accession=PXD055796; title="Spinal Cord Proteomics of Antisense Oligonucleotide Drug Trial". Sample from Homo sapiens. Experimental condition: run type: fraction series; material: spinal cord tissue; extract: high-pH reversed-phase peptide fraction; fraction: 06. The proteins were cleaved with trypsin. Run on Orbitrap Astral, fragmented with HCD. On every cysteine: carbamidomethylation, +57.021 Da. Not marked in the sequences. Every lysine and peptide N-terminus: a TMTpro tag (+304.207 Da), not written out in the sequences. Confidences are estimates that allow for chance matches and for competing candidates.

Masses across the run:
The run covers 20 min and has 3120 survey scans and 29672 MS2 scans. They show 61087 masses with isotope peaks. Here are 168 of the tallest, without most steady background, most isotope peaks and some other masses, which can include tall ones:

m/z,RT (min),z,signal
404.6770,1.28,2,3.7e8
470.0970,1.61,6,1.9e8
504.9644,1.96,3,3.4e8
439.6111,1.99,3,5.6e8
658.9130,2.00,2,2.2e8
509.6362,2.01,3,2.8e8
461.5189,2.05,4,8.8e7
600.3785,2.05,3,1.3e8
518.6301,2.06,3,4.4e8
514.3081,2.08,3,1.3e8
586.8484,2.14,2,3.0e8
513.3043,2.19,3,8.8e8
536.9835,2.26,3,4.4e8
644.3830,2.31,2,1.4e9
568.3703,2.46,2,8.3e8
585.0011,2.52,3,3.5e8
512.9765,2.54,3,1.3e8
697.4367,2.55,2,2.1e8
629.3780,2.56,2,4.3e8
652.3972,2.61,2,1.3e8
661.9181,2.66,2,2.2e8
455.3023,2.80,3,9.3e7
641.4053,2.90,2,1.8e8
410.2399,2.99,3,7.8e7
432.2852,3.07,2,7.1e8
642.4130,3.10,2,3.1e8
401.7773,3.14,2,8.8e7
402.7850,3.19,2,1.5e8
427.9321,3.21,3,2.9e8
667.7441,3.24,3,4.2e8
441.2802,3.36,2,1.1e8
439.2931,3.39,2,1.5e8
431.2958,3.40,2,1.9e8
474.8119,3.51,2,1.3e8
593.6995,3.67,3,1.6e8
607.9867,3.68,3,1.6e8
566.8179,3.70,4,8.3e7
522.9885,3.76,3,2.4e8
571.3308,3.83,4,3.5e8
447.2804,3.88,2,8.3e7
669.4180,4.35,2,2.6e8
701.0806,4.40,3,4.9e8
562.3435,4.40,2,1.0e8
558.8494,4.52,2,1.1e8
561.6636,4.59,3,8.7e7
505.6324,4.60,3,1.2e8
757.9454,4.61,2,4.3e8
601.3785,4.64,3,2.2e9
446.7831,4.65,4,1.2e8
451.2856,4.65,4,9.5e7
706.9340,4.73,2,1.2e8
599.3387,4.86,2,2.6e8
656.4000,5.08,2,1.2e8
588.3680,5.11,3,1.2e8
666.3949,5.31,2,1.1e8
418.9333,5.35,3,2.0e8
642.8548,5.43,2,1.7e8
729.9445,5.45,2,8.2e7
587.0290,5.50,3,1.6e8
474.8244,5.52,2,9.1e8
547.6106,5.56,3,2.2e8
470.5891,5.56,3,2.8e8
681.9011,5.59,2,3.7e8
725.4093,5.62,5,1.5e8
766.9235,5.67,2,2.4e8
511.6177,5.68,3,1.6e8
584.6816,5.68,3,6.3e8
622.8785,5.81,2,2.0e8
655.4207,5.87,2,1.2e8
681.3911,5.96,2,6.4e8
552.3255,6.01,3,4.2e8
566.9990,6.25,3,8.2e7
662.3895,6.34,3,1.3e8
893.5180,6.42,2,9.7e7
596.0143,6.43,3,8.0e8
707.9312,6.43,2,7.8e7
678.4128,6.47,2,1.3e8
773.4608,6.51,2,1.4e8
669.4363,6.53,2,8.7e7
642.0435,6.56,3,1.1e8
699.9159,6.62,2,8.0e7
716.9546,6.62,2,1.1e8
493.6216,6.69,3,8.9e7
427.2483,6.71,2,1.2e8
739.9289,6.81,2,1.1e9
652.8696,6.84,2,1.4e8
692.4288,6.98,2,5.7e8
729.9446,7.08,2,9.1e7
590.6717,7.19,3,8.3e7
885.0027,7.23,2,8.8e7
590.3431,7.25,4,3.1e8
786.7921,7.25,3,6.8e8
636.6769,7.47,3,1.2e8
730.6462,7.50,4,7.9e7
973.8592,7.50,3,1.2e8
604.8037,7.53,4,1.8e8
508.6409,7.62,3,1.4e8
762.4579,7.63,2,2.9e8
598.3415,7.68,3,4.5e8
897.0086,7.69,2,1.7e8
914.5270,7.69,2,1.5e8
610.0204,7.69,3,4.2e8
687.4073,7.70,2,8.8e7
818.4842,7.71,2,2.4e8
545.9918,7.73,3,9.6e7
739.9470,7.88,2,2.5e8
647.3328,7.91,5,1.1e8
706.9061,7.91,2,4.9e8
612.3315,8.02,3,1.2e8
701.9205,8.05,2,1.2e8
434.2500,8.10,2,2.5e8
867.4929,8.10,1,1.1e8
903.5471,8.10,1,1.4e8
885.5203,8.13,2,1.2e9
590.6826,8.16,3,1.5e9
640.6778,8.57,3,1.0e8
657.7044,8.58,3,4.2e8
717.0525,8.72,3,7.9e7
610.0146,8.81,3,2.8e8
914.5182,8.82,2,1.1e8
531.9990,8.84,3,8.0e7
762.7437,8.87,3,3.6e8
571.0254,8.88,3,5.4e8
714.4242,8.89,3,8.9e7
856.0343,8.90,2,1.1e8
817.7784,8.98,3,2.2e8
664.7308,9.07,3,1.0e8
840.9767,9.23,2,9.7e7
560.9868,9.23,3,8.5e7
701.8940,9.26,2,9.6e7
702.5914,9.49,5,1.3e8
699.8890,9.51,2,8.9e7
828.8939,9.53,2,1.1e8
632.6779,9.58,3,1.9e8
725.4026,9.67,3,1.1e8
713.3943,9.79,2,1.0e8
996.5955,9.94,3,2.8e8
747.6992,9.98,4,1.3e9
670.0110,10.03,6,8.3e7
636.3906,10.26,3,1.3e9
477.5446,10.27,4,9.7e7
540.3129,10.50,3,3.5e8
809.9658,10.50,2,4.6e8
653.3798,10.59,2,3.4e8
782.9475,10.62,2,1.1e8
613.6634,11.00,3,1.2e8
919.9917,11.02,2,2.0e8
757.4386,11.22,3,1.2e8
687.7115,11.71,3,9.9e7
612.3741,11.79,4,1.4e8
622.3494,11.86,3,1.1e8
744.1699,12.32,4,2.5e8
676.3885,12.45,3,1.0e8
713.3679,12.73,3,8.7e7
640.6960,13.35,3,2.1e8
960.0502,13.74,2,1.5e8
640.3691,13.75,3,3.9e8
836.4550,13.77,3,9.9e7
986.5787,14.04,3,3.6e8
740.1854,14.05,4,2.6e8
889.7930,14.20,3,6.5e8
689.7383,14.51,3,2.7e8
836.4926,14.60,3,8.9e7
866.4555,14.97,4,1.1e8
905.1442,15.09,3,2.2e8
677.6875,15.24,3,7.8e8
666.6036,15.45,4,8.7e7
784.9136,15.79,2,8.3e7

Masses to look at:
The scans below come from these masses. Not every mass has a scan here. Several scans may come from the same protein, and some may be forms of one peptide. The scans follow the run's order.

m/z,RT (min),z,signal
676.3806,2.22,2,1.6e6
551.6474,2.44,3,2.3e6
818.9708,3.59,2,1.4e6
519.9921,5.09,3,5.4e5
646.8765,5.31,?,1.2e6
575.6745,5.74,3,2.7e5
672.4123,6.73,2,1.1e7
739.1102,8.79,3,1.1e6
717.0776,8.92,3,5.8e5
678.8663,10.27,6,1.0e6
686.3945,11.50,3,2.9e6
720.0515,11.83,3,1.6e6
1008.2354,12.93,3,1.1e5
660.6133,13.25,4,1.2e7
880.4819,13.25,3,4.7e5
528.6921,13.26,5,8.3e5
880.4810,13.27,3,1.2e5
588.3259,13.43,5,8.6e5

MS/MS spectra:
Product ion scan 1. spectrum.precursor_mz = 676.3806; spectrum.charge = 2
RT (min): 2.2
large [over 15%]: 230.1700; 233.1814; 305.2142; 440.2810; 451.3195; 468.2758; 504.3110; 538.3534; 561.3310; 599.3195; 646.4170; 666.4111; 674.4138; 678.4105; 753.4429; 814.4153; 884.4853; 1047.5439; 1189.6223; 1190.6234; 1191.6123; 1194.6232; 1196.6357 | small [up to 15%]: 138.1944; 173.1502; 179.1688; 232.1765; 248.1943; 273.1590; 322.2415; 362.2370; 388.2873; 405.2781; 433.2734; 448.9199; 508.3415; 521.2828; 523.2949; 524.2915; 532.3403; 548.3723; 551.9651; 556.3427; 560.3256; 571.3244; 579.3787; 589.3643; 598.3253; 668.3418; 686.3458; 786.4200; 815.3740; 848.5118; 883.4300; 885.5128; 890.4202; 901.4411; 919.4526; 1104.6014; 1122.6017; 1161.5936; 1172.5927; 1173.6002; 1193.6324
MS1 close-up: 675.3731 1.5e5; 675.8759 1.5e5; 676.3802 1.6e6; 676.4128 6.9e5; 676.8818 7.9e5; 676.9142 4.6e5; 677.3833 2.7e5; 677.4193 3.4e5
Proposed peptides:
1) YMSTGGK (confidence 0.60)
2) MYSTGGK (confidence 0.15)
Peaks accounted for, taking the likeliest candidate: {"305.2142": "cleaved tag", "440.2810": "a_1+", "451.3195": "y_1+", "468.2758": "b_1+", "508.3415": "y_2+", "571.3244": "a_2+", "599.3195": "b_2+", "666.4111": "y_4+", "668.3418": "b_3-H2O+", "686.3458": "b_3+", "753.4429": "y_5+", "883.4300": "b_6-H2O+", "884.4853": "y_6+", "901.4411": "b_6+"}

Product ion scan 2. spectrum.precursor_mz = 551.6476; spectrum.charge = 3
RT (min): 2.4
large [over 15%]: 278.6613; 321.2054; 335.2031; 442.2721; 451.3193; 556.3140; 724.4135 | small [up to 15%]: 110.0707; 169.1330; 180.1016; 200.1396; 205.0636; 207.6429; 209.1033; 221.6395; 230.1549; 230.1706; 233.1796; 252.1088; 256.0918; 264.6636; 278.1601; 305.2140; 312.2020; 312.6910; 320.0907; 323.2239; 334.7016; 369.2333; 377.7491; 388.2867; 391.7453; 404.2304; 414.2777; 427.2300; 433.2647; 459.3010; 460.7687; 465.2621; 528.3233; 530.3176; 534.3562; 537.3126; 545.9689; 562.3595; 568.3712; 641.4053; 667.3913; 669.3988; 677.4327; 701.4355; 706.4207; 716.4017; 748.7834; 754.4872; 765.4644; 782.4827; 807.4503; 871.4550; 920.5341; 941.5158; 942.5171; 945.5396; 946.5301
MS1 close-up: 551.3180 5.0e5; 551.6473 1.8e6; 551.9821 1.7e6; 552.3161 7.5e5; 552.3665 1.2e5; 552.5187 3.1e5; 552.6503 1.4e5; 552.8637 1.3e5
Proposed peptides:
1) HNLLM[Oxidation]GDTK (confidence 0.99)
Protein: Catechol O-methyltransferase (COMT, P21964)
Peaks accounted for: {"110.0707": "Imm-H", "205.0636": "int M[Oxidation]G", "221.6395": "b_1++", "278.6613": "b_2++", "305.2140": "cleaved tag", "320.0907": "int M[Oxidation]GD", "335.2031": "b_3++", "391.7453": "b_4++", "414.2777": "a_1+", "442.2721": "b_1+", "451.3193": "y_1+", "465.2621": "b_5++", "528.3233": "a_2+", "530.3176": "precursor-CH4SO+++", "534.3562": "y_2-H2O+", "545.9689": "precursor-NH3+++", "556.3140": "b_2+", "641.4053": "a_3+", "667.3913": "y_3+", "669.3988": "b_3+", "724.4135": "y_4+", "754.4872": "a_4+", "782.4827": "b_4+", "807.4503": "y_5-CH4SO+", "871.4550": "y_5+", "920.5341": "y_6-CH4SO+"}

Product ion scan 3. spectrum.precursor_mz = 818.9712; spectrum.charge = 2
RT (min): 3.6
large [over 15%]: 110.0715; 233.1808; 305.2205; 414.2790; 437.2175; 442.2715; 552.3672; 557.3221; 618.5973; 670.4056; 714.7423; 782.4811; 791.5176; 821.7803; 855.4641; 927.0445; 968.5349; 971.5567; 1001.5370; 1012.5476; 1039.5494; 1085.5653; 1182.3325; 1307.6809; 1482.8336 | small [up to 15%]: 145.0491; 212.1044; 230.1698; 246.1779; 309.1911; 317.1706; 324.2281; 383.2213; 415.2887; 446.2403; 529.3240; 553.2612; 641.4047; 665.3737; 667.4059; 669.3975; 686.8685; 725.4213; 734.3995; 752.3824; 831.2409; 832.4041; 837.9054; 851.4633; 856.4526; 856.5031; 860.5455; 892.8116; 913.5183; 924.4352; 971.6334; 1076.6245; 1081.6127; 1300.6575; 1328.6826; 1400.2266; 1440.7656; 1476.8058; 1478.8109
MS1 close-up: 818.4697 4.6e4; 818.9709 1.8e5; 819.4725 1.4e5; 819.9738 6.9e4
Relative to scan 2, this peptide measures about 15.99 Da lighter. Recurring here: that scan's b_1+, b_3+ and b_4+. Moved by the same mass: scan 2's y_5+ to 855.4641.
Proposed peptides:
1) HNLLMGDTK (confidence 0.99)
Protein: Catechol O-methyltransferase (COMT, P21964)
Peaks accounted for: {"110.0715": "Imm-H", "414.2790": "a_1+", "442.2715": "b_1+", "552.3672": "y_2+", "641.4047": "a_3+", "669.3975": "b_3+", "782.4811": "b_4+", "855.4641": "y_5+", "913.5183": "b_5+", "968.5349": "y_6+", "1081.6127": "y_7+", "1085.5653": "b_7+"}

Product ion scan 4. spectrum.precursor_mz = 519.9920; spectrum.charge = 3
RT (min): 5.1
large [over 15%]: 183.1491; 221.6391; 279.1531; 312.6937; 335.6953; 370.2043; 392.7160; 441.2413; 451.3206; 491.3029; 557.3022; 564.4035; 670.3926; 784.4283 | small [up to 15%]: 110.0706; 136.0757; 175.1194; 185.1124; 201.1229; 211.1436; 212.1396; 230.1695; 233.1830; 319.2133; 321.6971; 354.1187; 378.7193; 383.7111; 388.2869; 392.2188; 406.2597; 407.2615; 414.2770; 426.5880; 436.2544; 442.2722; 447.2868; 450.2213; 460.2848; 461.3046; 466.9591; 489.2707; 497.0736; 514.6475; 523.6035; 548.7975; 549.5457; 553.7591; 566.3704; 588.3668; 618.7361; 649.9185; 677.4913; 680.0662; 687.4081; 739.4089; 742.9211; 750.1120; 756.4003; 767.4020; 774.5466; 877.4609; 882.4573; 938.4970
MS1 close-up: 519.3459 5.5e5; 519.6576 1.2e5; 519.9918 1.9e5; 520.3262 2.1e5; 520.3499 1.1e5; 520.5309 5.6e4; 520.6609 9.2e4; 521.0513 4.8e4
Proposed peptides:
1) HDLNPLIK (confidence 0.99)
Protein: Cation-independent mannose-6-phosphate receptor (IGF2R, P11717)
Peaks accounted for: {"110.0706": "Imm-H", "183.1491": "int PL-CO", "211.1436": "int PL", "221.6391": "b_1++", "279.1531": "b_2++", "335.6953": "b_3++", "383.7111": "b_4-H2O++", "392.7160": "b_4++", "414.2770": "a_1+", "441.2413": "b_5++", "442.2722": "b_1+", "451.3206": "y_1+", "489.2707": "b_6-NH3++", "557.3022": "b_2+", "564.4035": "y_2+", "670.3926": "b_3+", "677.4913": "y_3+", "767.4020": "b_4-NH3+", "774.5466": "y_4+", "784.4283": "b_4+"}

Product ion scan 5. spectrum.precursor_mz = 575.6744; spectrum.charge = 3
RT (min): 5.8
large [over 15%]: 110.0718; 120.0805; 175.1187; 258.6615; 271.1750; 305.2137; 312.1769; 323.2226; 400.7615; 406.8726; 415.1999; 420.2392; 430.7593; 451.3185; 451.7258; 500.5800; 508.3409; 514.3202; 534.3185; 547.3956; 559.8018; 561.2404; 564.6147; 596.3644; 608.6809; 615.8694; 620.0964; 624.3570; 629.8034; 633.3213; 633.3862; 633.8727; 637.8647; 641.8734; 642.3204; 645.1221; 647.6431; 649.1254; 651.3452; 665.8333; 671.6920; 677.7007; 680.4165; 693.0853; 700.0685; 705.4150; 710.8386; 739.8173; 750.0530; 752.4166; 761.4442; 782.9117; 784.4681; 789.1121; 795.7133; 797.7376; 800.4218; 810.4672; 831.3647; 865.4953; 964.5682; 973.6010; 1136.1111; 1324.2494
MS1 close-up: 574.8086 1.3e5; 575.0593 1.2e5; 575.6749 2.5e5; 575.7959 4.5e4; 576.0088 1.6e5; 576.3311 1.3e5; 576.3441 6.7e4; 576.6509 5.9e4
Proposed peptides:
1) QTVQVIQQALHR (confidence 0.99)
Protein: Polyhomeotic-like protein 2 (PHC2, Q8IXK0)
Peaks accounted for: {"110.0718": "Imm-H", "175.1187": "y_1+", "305.2137": "cleaved tag", "312.1769": "y_2+", "534.3185": "b_2+", "624.3570": "y_5+", "633.3862": "b_3+", "637.8647": "y_11-H2O++", "752.4166": "y_6+", "761.4442": "b_4+", "865.4953": "y_7+", "964.5682": "y_8+", "973.6010": "b_6+"}

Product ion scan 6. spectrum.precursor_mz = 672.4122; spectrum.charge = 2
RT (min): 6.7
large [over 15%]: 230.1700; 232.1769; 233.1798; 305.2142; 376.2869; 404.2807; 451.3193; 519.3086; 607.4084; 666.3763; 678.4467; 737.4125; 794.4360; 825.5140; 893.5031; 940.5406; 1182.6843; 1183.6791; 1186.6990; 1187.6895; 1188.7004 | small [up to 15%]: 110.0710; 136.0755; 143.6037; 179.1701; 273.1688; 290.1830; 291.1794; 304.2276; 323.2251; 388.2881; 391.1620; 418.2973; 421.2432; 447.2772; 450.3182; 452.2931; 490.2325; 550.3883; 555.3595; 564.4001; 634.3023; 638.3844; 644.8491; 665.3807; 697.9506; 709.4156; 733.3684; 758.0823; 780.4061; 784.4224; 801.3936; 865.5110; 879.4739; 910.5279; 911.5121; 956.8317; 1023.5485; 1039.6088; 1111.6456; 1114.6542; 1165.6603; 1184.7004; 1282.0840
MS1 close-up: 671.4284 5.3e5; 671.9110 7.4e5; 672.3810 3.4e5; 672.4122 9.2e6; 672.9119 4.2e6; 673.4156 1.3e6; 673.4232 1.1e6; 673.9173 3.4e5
Proposed peptides:
1) VDFAGVK (confidence 0.99)
Protein: Catechol O-methyltransferase (COMT, P21964)
Peaks accounted for: {"305.2142": "cleaved tag", "376.2869": "a_1+", "391.1620": "int DFAG", "404.2807": "b_1+", "451.3193": "y_1+", "519.3086": "b_2+", "550.3883": "y_2+", "607.4084": "y_3+", "638.3844": "a_3+", "666.3763": "b_3+", "678.4467": "y_4+", "709.4156": "a_4+", "737.4125": "b_4+", "794.4360": "b_5+", "825.5140": "y_5+", "865.5110": "a_6+", "893.5031": "b_6+", "940.5406": "y_6+"}

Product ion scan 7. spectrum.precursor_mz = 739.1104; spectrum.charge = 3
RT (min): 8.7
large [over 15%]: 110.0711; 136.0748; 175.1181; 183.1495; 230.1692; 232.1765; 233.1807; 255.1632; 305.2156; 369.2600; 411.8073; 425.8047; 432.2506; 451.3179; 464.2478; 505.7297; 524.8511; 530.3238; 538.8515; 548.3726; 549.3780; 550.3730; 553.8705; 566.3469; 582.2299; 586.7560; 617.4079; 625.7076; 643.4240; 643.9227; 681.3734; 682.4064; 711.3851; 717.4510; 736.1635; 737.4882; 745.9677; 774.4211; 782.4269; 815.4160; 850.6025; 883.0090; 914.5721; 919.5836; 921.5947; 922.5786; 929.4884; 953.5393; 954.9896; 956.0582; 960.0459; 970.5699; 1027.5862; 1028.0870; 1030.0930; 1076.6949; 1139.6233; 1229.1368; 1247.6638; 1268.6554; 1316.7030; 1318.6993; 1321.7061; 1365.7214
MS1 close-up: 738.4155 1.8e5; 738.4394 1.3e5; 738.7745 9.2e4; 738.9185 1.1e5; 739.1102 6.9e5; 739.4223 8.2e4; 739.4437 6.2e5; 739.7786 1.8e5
Proposed peptides:
1) KLPEPLFTDDK (confidence 0.99)
Protein: Rho GTPase-activating protein 23 (ARHGAP23, Q9P227)
Peaks accounted for: {"305.2156": "cleaved tag", "369.2600": "b_1++", "425.8047": "b_2++", "451.3179": "y_1+", "538.8515": "b_4++", "566.3469": "y_2+", "643.9227": "b_6++", "681.3734": "y_3+", "717.4510": "b_7++", "782.4269": "y_4+", "850.6025": "b_2+", "883.0090": "b_10++", "929.4884": "y_5+", "1076.6949": "b_4+", "1139.6233": "y_7+", "1268.6554": "y_8+", "1365.7214": "y_9+"}

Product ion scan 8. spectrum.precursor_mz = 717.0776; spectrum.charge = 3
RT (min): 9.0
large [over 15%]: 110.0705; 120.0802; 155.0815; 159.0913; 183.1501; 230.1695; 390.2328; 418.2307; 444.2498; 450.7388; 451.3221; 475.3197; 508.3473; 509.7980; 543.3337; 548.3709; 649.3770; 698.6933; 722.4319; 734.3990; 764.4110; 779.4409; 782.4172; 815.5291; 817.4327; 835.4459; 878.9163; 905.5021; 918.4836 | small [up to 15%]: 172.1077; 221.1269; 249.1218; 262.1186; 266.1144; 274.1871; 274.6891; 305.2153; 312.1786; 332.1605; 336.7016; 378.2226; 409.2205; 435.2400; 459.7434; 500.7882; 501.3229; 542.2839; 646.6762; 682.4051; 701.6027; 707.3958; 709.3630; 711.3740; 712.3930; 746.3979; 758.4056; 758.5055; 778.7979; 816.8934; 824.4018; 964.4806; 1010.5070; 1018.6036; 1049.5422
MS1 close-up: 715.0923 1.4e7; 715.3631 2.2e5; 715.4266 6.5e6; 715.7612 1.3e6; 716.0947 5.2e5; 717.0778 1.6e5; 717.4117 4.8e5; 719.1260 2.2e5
Proposed peptides:
1) VSEGSPGMVSVGPLPK (confidence 0.99)
Protein: Receptor-type tyrosine-protein phosphatase-like N (PTPRN, Q16849)
Peaks accounted for: {"274.6891": "y_2++", "305.2153": "cleaved tag", "451.3221": "y_1+", "501.3229": "y_7++", "548.3709": "y_2+", "746.3979": "b_5-H2O+", "758.5055": "y_4+", "764.4110": "b_5+", "815.5291": "y_5+", "918.4836": "b_7+"}

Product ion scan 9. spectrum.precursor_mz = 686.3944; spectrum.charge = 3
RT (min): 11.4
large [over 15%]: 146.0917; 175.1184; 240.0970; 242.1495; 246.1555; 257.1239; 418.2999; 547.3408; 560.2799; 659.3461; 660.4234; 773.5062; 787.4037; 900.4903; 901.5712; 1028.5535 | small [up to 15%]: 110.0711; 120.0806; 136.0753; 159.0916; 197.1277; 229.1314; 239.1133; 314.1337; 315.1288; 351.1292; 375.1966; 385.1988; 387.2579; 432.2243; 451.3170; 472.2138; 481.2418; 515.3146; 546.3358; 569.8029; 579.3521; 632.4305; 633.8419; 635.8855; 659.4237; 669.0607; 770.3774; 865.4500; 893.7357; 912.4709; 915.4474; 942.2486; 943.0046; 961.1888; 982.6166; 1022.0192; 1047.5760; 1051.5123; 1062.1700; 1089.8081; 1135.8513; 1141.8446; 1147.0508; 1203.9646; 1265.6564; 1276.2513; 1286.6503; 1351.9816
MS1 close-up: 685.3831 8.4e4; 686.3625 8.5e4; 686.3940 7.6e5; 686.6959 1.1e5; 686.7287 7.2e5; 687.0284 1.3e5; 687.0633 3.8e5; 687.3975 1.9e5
Proposed peptides:
1) LEILQQQLQVANEAR (confidence 0.99)
Protein: Nuclear mitotic apparatus protein 1 (NUMA1, Q14980)
Peaks accounted for: {"175.1184": "y_1+", "229.1314": "y_2-NH3+", "242.1495": "int LQ", "246.1555": "y_2+", "257.1239": "int QQ", "315.1288": "int ANE", "375.1966": "y_3+", "385.1988": "y_7-H2O++", "418.2999": "b_1+", "472.2138": "y_4-NH3+", "547.3408": "b_2+", "560.2799": "y_5+", "569.8029": "y_10-H2O++", "632.4305": "a_3+", "659.3461": "y_6+", "660.4234": "b_3+", "770.3774": "y_7-NH3+", "773.5062": "b_4+", "787.4037": "y_7+", "900.4903": "y_8+", "901.5712": "b_5+", "1028.5535": "y_9+"}

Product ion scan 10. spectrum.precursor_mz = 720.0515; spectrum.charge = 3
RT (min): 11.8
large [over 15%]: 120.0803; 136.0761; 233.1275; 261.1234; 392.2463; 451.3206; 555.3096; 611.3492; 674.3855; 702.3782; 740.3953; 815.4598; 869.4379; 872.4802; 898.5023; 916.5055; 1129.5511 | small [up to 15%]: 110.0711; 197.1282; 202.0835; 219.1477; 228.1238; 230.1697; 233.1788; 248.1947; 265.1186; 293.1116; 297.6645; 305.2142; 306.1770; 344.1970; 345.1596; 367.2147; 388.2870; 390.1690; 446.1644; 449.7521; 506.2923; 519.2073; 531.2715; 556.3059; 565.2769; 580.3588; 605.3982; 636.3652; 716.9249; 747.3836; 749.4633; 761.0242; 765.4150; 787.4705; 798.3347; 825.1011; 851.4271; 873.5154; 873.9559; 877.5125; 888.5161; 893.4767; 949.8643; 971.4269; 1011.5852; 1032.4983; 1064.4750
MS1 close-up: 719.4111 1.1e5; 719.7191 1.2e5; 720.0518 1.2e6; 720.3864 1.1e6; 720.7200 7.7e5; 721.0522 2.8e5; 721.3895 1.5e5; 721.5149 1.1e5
Proposed peptides:
1) SYFLTIPYEECK (confidence 0.99)
Protein: Nicotinamide riboside kinase 1 (NMRK1, Q9NWW6)
Peaks accounted for: {"120.0803": "Imm-F", "136.0761": "Imm-Y", "233.1275": "int PY-CO", "261.1234": "int PY", "265.1186": "int YE-CO", "293.1116": "int YE", "297.6645": "y_2-NH3++", "305.2142": "cleaved tag", "306.1770": "y_2++", "390.1690": "int PYE", "392.2463": "b_1+", "451.3206": "y_1+", "519.2073": "int PYEE", "555.3096": "b_2+", "565.2769": "y_6++", "611.3492": "y_2+", "674.3855": "a_3+", "702.3782": "b_3+", "740.3953": "y_3+", "787.4705": "a_4+", "815.4598": "b_4+", "851.4271": "y_4-H2O+", "869.4379": "y_4+", "888.5161": "a_5+", "898.5023": "b_5-H2O+", "916.5055": "b_5+", "1011.5852": "b_6-H2O+", "1032.4983": "y_5+", "1129.5511": "y_6+"}

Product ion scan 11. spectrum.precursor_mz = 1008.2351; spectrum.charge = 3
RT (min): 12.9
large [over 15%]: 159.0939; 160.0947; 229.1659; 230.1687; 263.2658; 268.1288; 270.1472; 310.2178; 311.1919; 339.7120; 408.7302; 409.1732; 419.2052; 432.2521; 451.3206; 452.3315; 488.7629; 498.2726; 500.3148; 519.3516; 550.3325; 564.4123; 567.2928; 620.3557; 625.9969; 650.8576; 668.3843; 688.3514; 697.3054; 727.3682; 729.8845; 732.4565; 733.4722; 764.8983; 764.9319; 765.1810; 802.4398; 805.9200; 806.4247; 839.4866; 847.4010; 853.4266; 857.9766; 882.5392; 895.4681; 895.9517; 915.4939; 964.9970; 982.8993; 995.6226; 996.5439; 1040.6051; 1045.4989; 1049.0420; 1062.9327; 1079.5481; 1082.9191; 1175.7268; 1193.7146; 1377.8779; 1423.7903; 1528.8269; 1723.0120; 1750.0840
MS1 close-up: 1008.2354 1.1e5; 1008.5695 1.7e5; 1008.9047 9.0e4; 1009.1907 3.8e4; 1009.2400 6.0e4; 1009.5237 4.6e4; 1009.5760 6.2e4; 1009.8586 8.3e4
Proposed peptides:
1) KFN[Deamidated]GEDIDTISPTLGFNIK (confidence 0.80)
Protein: ADP-ribosylation factor-like protein 2 (ARL2, P36404), if the peptide is right
Peaks accounted for: {"451.3206": "y_1+", "500.3148": "b_3++", "564.4123": "y_2+", "650.8576": "b_6++", "764.8983": "b_8++", "806.4247": "b_9-H2O++", "882.5392": "y_5+", "915.4939": "b_11++", "995.6226": "y_6+", "1175.7268": "y_8-H2O+", "1193.7146": "y_8+", "1528.8269": "b_8+", "1723.0120": "y_13+"}

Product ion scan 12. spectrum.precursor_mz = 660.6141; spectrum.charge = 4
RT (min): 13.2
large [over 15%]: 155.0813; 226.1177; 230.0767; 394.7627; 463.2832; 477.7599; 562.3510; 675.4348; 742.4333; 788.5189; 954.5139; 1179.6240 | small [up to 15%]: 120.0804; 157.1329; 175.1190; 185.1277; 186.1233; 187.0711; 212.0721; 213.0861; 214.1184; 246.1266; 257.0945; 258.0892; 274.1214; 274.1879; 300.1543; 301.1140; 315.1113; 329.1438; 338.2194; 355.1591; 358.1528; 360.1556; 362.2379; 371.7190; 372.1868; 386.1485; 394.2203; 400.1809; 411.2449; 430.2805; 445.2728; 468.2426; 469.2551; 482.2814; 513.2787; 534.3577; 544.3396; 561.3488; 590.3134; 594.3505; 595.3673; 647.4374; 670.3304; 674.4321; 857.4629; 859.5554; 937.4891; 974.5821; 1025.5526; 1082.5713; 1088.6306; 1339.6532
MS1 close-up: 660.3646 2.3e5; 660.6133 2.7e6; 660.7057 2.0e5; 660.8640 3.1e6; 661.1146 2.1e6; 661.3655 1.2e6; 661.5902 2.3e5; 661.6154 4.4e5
Proposed peptides:
1) GTVLLADNVICPGAPDFLAHVR (confidence 0.99)
Protein: Catechol O-methyltransferase (COMT, P21964)
Peaks accounted for: {"120.0804": "Imm-F", "155.0813": "int PG", "157.1329": "int LA-CO", "175.1190": "y_1+", "185.1277": "int LA", "186.1233": "int NV-CO", "187.0711": "int AD", "213.0861": "int PD", "214.1184": "int NV", "226.1177": "int PGA", "230.0767": "int DN", "246.1266": "int IC-CO", "258.0892": "int CP", "274.1214": "int IC", "274.1879": "y_2+", "300.1543": "int LAD", "301.1140": "int ADN", "315.1113": "int CPG", "329.1438": "int DNV", "360.1556": "int PDF", "362.2379": "b_1+", "371.7190": "y_6++", "386.1485": "int CPGA", "394.2203": "y_3-NH3+", "400.1809": "int ADNV", "411.2449": "y_3+", "445.2728": "b_2-H2O+", "463.2832": "b_2+", "469.2551": "int FLAH", "477.7599": "y_8++", "482.2814": "y_4+", "513.2787": "y_9++", "534.3577": "a_3+", "544.3396": "b_3-H2O+", "562.3510": "b_3+", "590.3134": "y_11++", "595.3673": "y_5+", "647.4374": "a_4+", "670.3304": "y_12++", "675.4348": "b_4+", "742.4333": "y_6+", "788.5189": "b_5+", "857.4629": "y_7+", "859.5554": "b_6+", "937.4891": "y_8-NH3+", "954.5139": "y_8+", "974.5821": "b_7+", "1025.5526": "y_9+", "1082.5713": "y_10+", "1088.6306": "b_8+", "1179.6240": "y_11+", "1339.6532": "y_12+"}

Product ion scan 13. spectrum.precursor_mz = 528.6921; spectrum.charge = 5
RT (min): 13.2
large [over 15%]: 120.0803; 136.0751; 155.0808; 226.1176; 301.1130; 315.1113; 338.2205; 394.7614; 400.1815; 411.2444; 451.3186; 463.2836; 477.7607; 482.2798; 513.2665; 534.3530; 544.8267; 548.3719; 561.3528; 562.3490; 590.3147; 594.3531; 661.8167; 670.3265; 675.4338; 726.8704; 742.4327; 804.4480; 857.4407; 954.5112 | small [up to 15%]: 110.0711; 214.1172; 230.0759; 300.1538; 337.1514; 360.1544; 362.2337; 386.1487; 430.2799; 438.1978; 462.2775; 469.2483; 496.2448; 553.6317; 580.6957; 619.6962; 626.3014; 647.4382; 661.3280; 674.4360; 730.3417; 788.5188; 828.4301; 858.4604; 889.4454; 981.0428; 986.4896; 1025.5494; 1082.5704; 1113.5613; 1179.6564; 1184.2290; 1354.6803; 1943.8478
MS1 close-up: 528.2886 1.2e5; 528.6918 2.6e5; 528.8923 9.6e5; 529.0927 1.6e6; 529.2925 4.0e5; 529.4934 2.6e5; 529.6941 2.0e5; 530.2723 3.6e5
The same neutral mass as scan 12, at another charge and at about the same time. Shared peaks include that scan's y_4+, y_6+, y_8+, y_8++, y_9+, y_10+, y_11++ and y_12++.
Proposed peptides:
1) GTVLLADNVICPGAPDFLAHVR (confidence 0.99)
Protein: Catechol O-methyltransferase (COMT, P21964)
Peaks accounted for: {"110.0711": "Imm-H", "120.0803": "Imm-F", "155.0808": "int PG", "214.1172": "int NV", "226.1176": "int PGA", "230.0759": "int DN", "300.1538": "int LAD", "301.1130": "int ADN", "315.1113": "int CPG", "360.1544": "int PDF", "362.2337": "b_1+", "386.1487": "int CPGA", "400.1815": "int ADNV", "411.2444": "y_3+", "438.1978": "int PGAPD", "463.2836": "b_2+", "469.2483": "y_8-NH3++", "477.7607": "y_8++", "482.2798": "y_4+", "534.3530": "a_3+", "562.3490": "b_3+", "590.3147": "y_11++", "647.4382": "a_4+", "661.3280": "y_12-H2O++", "661.8167": "y_12-NH3++", "670.3265": "y_12++", "675.4338": "b_4+", "726.8704": "y_13++", "742.4327": "y_6+", "788.5188": "b_5+", "954.5112": "y_8+", "1025.5494": "y_9+", "1082.5704": "y_10+"}

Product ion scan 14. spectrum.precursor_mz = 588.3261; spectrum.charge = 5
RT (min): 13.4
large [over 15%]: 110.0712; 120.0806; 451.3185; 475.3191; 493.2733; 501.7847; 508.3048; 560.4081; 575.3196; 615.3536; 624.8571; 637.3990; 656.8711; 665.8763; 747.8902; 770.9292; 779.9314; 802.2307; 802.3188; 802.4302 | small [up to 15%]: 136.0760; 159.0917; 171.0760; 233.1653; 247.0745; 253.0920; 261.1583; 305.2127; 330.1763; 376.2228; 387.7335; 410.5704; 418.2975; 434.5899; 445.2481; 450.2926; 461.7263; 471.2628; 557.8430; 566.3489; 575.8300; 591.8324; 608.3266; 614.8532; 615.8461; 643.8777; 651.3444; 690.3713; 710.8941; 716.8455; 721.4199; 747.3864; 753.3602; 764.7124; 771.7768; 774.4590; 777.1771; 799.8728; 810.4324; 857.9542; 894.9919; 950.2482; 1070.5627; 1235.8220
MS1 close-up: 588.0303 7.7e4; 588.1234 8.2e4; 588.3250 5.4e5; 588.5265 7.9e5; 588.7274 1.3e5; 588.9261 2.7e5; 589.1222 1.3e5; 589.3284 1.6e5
Proposed peptides:
1) KYDVDTLDMVFLDHWK (confidence 0.99)
Protein: Catechol O-methyltransferase (COMT, P21964)
Peaks accounted for: {"110.0712": "Imm-H", "120.0806": "Imm-F", "136.0760": "Imm-Y", "159.0917": "Imm-W", "233.1653": "int FL-CO", "247.0745": "int DM", "253.0920": "int DH", "261.1583": "int FL", "305.2127": "cleaved tag", "387.7335": "y_3++", "445.2481": "y_4++", "451.3185": "y_1+", "493.2733": "y_5-NH3++", "501.7847": "y_5++", "508.3048": "b_3++", "557.8430": "b_4++", "575.3196": "y_6++", "615.3536": "b_5++", "615.8461": "y_7-H2O++", "624.8571": "y_7++", "637.3990": "y_2+", "656.8711": "b_6-H2O++", "665.8763": "b_6++", "690.3713": "y_8++", "747.8902": "y_9++", "770.9292": "b_8-H2O++", "774.4590": "y_3+", "779.9314": "b_8++", "894.9919": "b_10++"}

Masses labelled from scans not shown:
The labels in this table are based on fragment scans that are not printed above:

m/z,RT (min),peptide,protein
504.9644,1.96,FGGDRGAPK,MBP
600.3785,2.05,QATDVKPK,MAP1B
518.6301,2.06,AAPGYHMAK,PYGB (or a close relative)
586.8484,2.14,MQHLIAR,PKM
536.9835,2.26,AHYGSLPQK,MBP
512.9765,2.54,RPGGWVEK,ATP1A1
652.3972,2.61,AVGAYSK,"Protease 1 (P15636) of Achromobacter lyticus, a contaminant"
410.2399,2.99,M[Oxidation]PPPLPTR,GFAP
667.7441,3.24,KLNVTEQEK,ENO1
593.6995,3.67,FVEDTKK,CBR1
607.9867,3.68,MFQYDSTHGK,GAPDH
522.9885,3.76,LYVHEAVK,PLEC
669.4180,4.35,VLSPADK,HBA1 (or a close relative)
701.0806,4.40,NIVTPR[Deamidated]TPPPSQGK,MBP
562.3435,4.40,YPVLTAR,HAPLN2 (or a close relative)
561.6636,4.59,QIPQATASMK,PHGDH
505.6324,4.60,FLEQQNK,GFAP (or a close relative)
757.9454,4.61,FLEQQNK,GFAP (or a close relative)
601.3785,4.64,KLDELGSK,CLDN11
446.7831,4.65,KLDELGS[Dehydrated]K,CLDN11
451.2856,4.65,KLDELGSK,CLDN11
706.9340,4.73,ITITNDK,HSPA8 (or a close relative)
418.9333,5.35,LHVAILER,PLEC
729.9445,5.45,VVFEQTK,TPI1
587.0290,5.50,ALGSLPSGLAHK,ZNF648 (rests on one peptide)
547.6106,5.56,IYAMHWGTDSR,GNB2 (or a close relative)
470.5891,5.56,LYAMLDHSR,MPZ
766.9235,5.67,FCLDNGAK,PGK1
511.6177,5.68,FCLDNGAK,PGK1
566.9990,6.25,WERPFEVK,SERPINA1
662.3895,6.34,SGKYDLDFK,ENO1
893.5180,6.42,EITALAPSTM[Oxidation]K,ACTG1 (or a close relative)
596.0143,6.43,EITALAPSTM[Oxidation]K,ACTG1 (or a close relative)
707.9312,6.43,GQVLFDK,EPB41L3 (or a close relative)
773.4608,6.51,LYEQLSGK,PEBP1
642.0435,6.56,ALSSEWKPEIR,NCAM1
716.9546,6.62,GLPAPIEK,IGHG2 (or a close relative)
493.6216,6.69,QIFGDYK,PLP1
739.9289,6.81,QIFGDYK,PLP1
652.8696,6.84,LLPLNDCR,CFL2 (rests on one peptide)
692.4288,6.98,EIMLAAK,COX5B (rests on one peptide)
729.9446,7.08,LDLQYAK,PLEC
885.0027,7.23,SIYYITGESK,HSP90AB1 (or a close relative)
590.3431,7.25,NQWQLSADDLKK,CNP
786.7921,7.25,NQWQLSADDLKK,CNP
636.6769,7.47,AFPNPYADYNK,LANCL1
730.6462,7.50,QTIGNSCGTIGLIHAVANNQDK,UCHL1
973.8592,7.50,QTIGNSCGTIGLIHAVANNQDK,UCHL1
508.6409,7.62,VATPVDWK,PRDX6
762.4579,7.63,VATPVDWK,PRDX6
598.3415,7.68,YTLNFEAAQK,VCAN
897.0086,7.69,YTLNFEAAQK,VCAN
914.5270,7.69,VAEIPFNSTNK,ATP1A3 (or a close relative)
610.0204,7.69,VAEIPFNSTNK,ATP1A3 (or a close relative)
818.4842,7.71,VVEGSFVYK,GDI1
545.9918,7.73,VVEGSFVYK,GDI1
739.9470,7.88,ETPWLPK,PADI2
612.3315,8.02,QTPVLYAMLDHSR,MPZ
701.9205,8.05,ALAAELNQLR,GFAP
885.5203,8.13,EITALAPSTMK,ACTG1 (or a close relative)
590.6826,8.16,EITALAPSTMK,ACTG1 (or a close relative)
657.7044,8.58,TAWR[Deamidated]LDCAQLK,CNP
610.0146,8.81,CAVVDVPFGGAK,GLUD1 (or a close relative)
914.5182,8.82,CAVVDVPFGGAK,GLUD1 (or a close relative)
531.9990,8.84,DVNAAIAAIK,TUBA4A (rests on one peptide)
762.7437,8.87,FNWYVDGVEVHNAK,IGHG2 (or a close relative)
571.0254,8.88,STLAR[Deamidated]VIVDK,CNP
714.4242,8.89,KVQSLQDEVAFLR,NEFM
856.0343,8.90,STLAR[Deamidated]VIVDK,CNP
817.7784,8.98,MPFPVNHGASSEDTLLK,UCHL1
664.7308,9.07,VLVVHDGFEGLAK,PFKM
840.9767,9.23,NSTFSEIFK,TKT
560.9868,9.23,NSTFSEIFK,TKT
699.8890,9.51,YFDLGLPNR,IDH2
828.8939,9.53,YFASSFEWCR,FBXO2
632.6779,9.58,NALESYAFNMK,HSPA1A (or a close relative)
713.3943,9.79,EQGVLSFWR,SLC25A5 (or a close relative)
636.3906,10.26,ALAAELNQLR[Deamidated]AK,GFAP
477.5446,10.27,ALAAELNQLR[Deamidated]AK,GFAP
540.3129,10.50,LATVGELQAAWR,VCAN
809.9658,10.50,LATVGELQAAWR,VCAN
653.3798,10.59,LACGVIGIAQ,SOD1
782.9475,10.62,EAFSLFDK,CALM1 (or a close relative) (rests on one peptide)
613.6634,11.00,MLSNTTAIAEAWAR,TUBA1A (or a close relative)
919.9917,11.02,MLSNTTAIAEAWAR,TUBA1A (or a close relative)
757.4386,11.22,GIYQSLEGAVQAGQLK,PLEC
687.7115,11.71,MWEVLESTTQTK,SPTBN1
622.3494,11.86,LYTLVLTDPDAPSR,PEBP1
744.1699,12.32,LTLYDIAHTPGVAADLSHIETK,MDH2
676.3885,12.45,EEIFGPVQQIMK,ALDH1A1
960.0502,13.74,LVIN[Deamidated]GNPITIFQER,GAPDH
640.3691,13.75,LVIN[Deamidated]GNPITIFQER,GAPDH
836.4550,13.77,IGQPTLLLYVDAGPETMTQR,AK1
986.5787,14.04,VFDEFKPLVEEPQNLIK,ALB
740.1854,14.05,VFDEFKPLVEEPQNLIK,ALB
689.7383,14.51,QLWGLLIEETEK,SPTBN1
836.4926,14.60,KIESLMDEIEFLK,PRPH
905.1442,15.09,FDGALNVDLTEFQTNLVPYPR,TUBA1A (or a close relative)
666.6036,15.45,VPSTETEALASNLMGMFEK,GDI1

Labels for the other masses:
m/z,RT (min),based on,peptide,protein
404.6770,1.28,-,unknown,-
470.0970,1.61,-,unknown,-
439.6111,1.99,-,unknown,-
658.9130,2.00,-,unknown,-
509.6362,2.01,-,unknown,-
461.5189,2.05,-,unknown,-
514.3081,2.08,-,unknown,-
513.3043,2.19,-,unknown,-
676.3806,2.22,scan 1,YMSTGGK (uncertain),-
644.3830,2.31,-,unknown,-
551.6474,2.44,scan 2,HNLLM[Oxidation]GDTK,COMT
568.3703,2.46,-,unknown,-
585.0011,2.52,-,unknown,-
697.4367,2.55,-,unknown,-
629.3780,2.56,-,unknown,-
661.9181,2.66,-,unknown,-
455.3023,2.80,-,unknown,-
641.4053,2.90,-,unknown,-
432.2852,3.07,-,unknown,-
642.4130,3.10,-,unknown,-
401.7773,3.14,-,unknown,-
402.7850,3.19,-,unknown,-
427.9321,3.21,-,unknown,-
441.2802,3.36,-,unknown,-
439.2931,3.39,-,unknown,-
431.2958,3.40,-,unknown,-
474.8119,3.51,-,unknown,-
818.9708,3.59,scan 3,HNLLMGDTK,COMT
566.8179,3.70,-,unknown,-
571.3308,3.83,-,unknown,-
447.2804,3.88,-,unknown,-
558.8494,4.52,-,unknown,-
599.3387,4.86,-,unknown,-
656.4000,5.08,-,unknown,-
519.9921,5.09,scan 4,HDLNPLIK,IGF2R
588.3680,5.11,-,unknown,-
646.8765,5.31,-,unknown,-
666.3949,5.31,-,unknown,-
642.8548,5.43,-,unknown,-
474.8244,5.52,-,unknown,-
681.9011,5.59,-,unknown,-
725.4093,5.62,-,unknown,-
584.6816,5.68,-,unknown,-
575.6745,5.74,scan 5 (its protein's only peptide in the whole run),QTVQVIQQALHR,PHC2 (rests on one peptide)
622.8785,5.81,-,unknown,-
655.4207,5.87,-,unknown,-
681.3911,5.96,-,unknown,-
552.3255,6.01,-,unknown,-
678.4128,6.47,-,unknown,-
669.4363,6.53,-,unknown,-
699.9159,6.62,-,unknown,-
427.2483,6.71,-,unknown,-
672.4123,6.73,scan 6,VDFAGVK,COMT
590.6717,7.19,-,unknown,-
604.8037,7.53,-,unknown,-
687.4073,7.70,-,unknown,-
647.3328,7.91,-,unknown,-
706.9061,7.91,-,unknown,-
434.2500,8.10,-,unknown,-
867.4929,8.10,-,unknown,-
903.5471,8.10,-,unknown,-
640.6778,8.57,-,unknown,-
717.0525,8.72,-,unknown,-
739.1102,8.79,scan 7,KLPEPLFTDDK,ARHGAP23
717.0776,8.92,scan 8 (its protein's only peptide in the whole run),VSEGSPGMVSVGPLPK,PTPRN (rests on one peptide)
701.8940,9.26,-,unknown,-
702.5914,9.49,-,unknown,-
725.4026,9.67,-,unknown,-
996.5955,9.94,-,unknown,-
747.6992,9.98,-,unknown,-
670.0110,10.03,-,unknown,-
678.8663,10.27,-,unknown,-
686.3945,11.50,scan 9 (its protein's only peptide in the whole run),LEILQQQLQVANEAR,NUMA1 (rests on one peptide)
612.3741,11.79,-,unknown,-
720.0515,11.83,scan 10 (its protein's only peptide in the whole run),SYFLTIPYEECK,NMRK1 (rests on one peptide)
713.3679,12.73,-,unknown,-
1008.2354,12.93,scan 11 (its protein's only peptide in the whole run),KFN[Deamidated]GEDIDTISPTLGFNIK (uncertain),"ARL2, if the peptide is right (rests on one peptide)"
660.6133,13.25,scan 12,GTVLLADNVICPGAPDFLAHVR,COMT
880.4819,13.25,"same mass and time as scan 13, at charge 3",GTVLLADNVICPGAPDFLAHVR,COMT
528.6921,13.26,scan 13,GTVLLADNVICPGAPDFLAHVR,COMT
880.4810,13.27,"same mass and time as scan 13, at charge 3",GTVLLADNVICPGAPDFLAHVR,COMT
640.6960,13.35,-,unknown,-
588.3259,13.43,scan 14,KYDVDTLDMVFLDHWK,COMT
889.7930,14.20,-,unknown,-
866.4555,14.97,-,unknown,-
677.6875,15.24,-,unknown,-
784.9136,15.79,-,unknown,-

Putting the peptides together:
- Scans 2, 3, 6, 12, 13 and 14: 4 peptides of Catechol O-methyltransferase (COMT, P21964). These scans cover residues 47-55, 153-159, 179-194 and 213-234 of its 271 residues.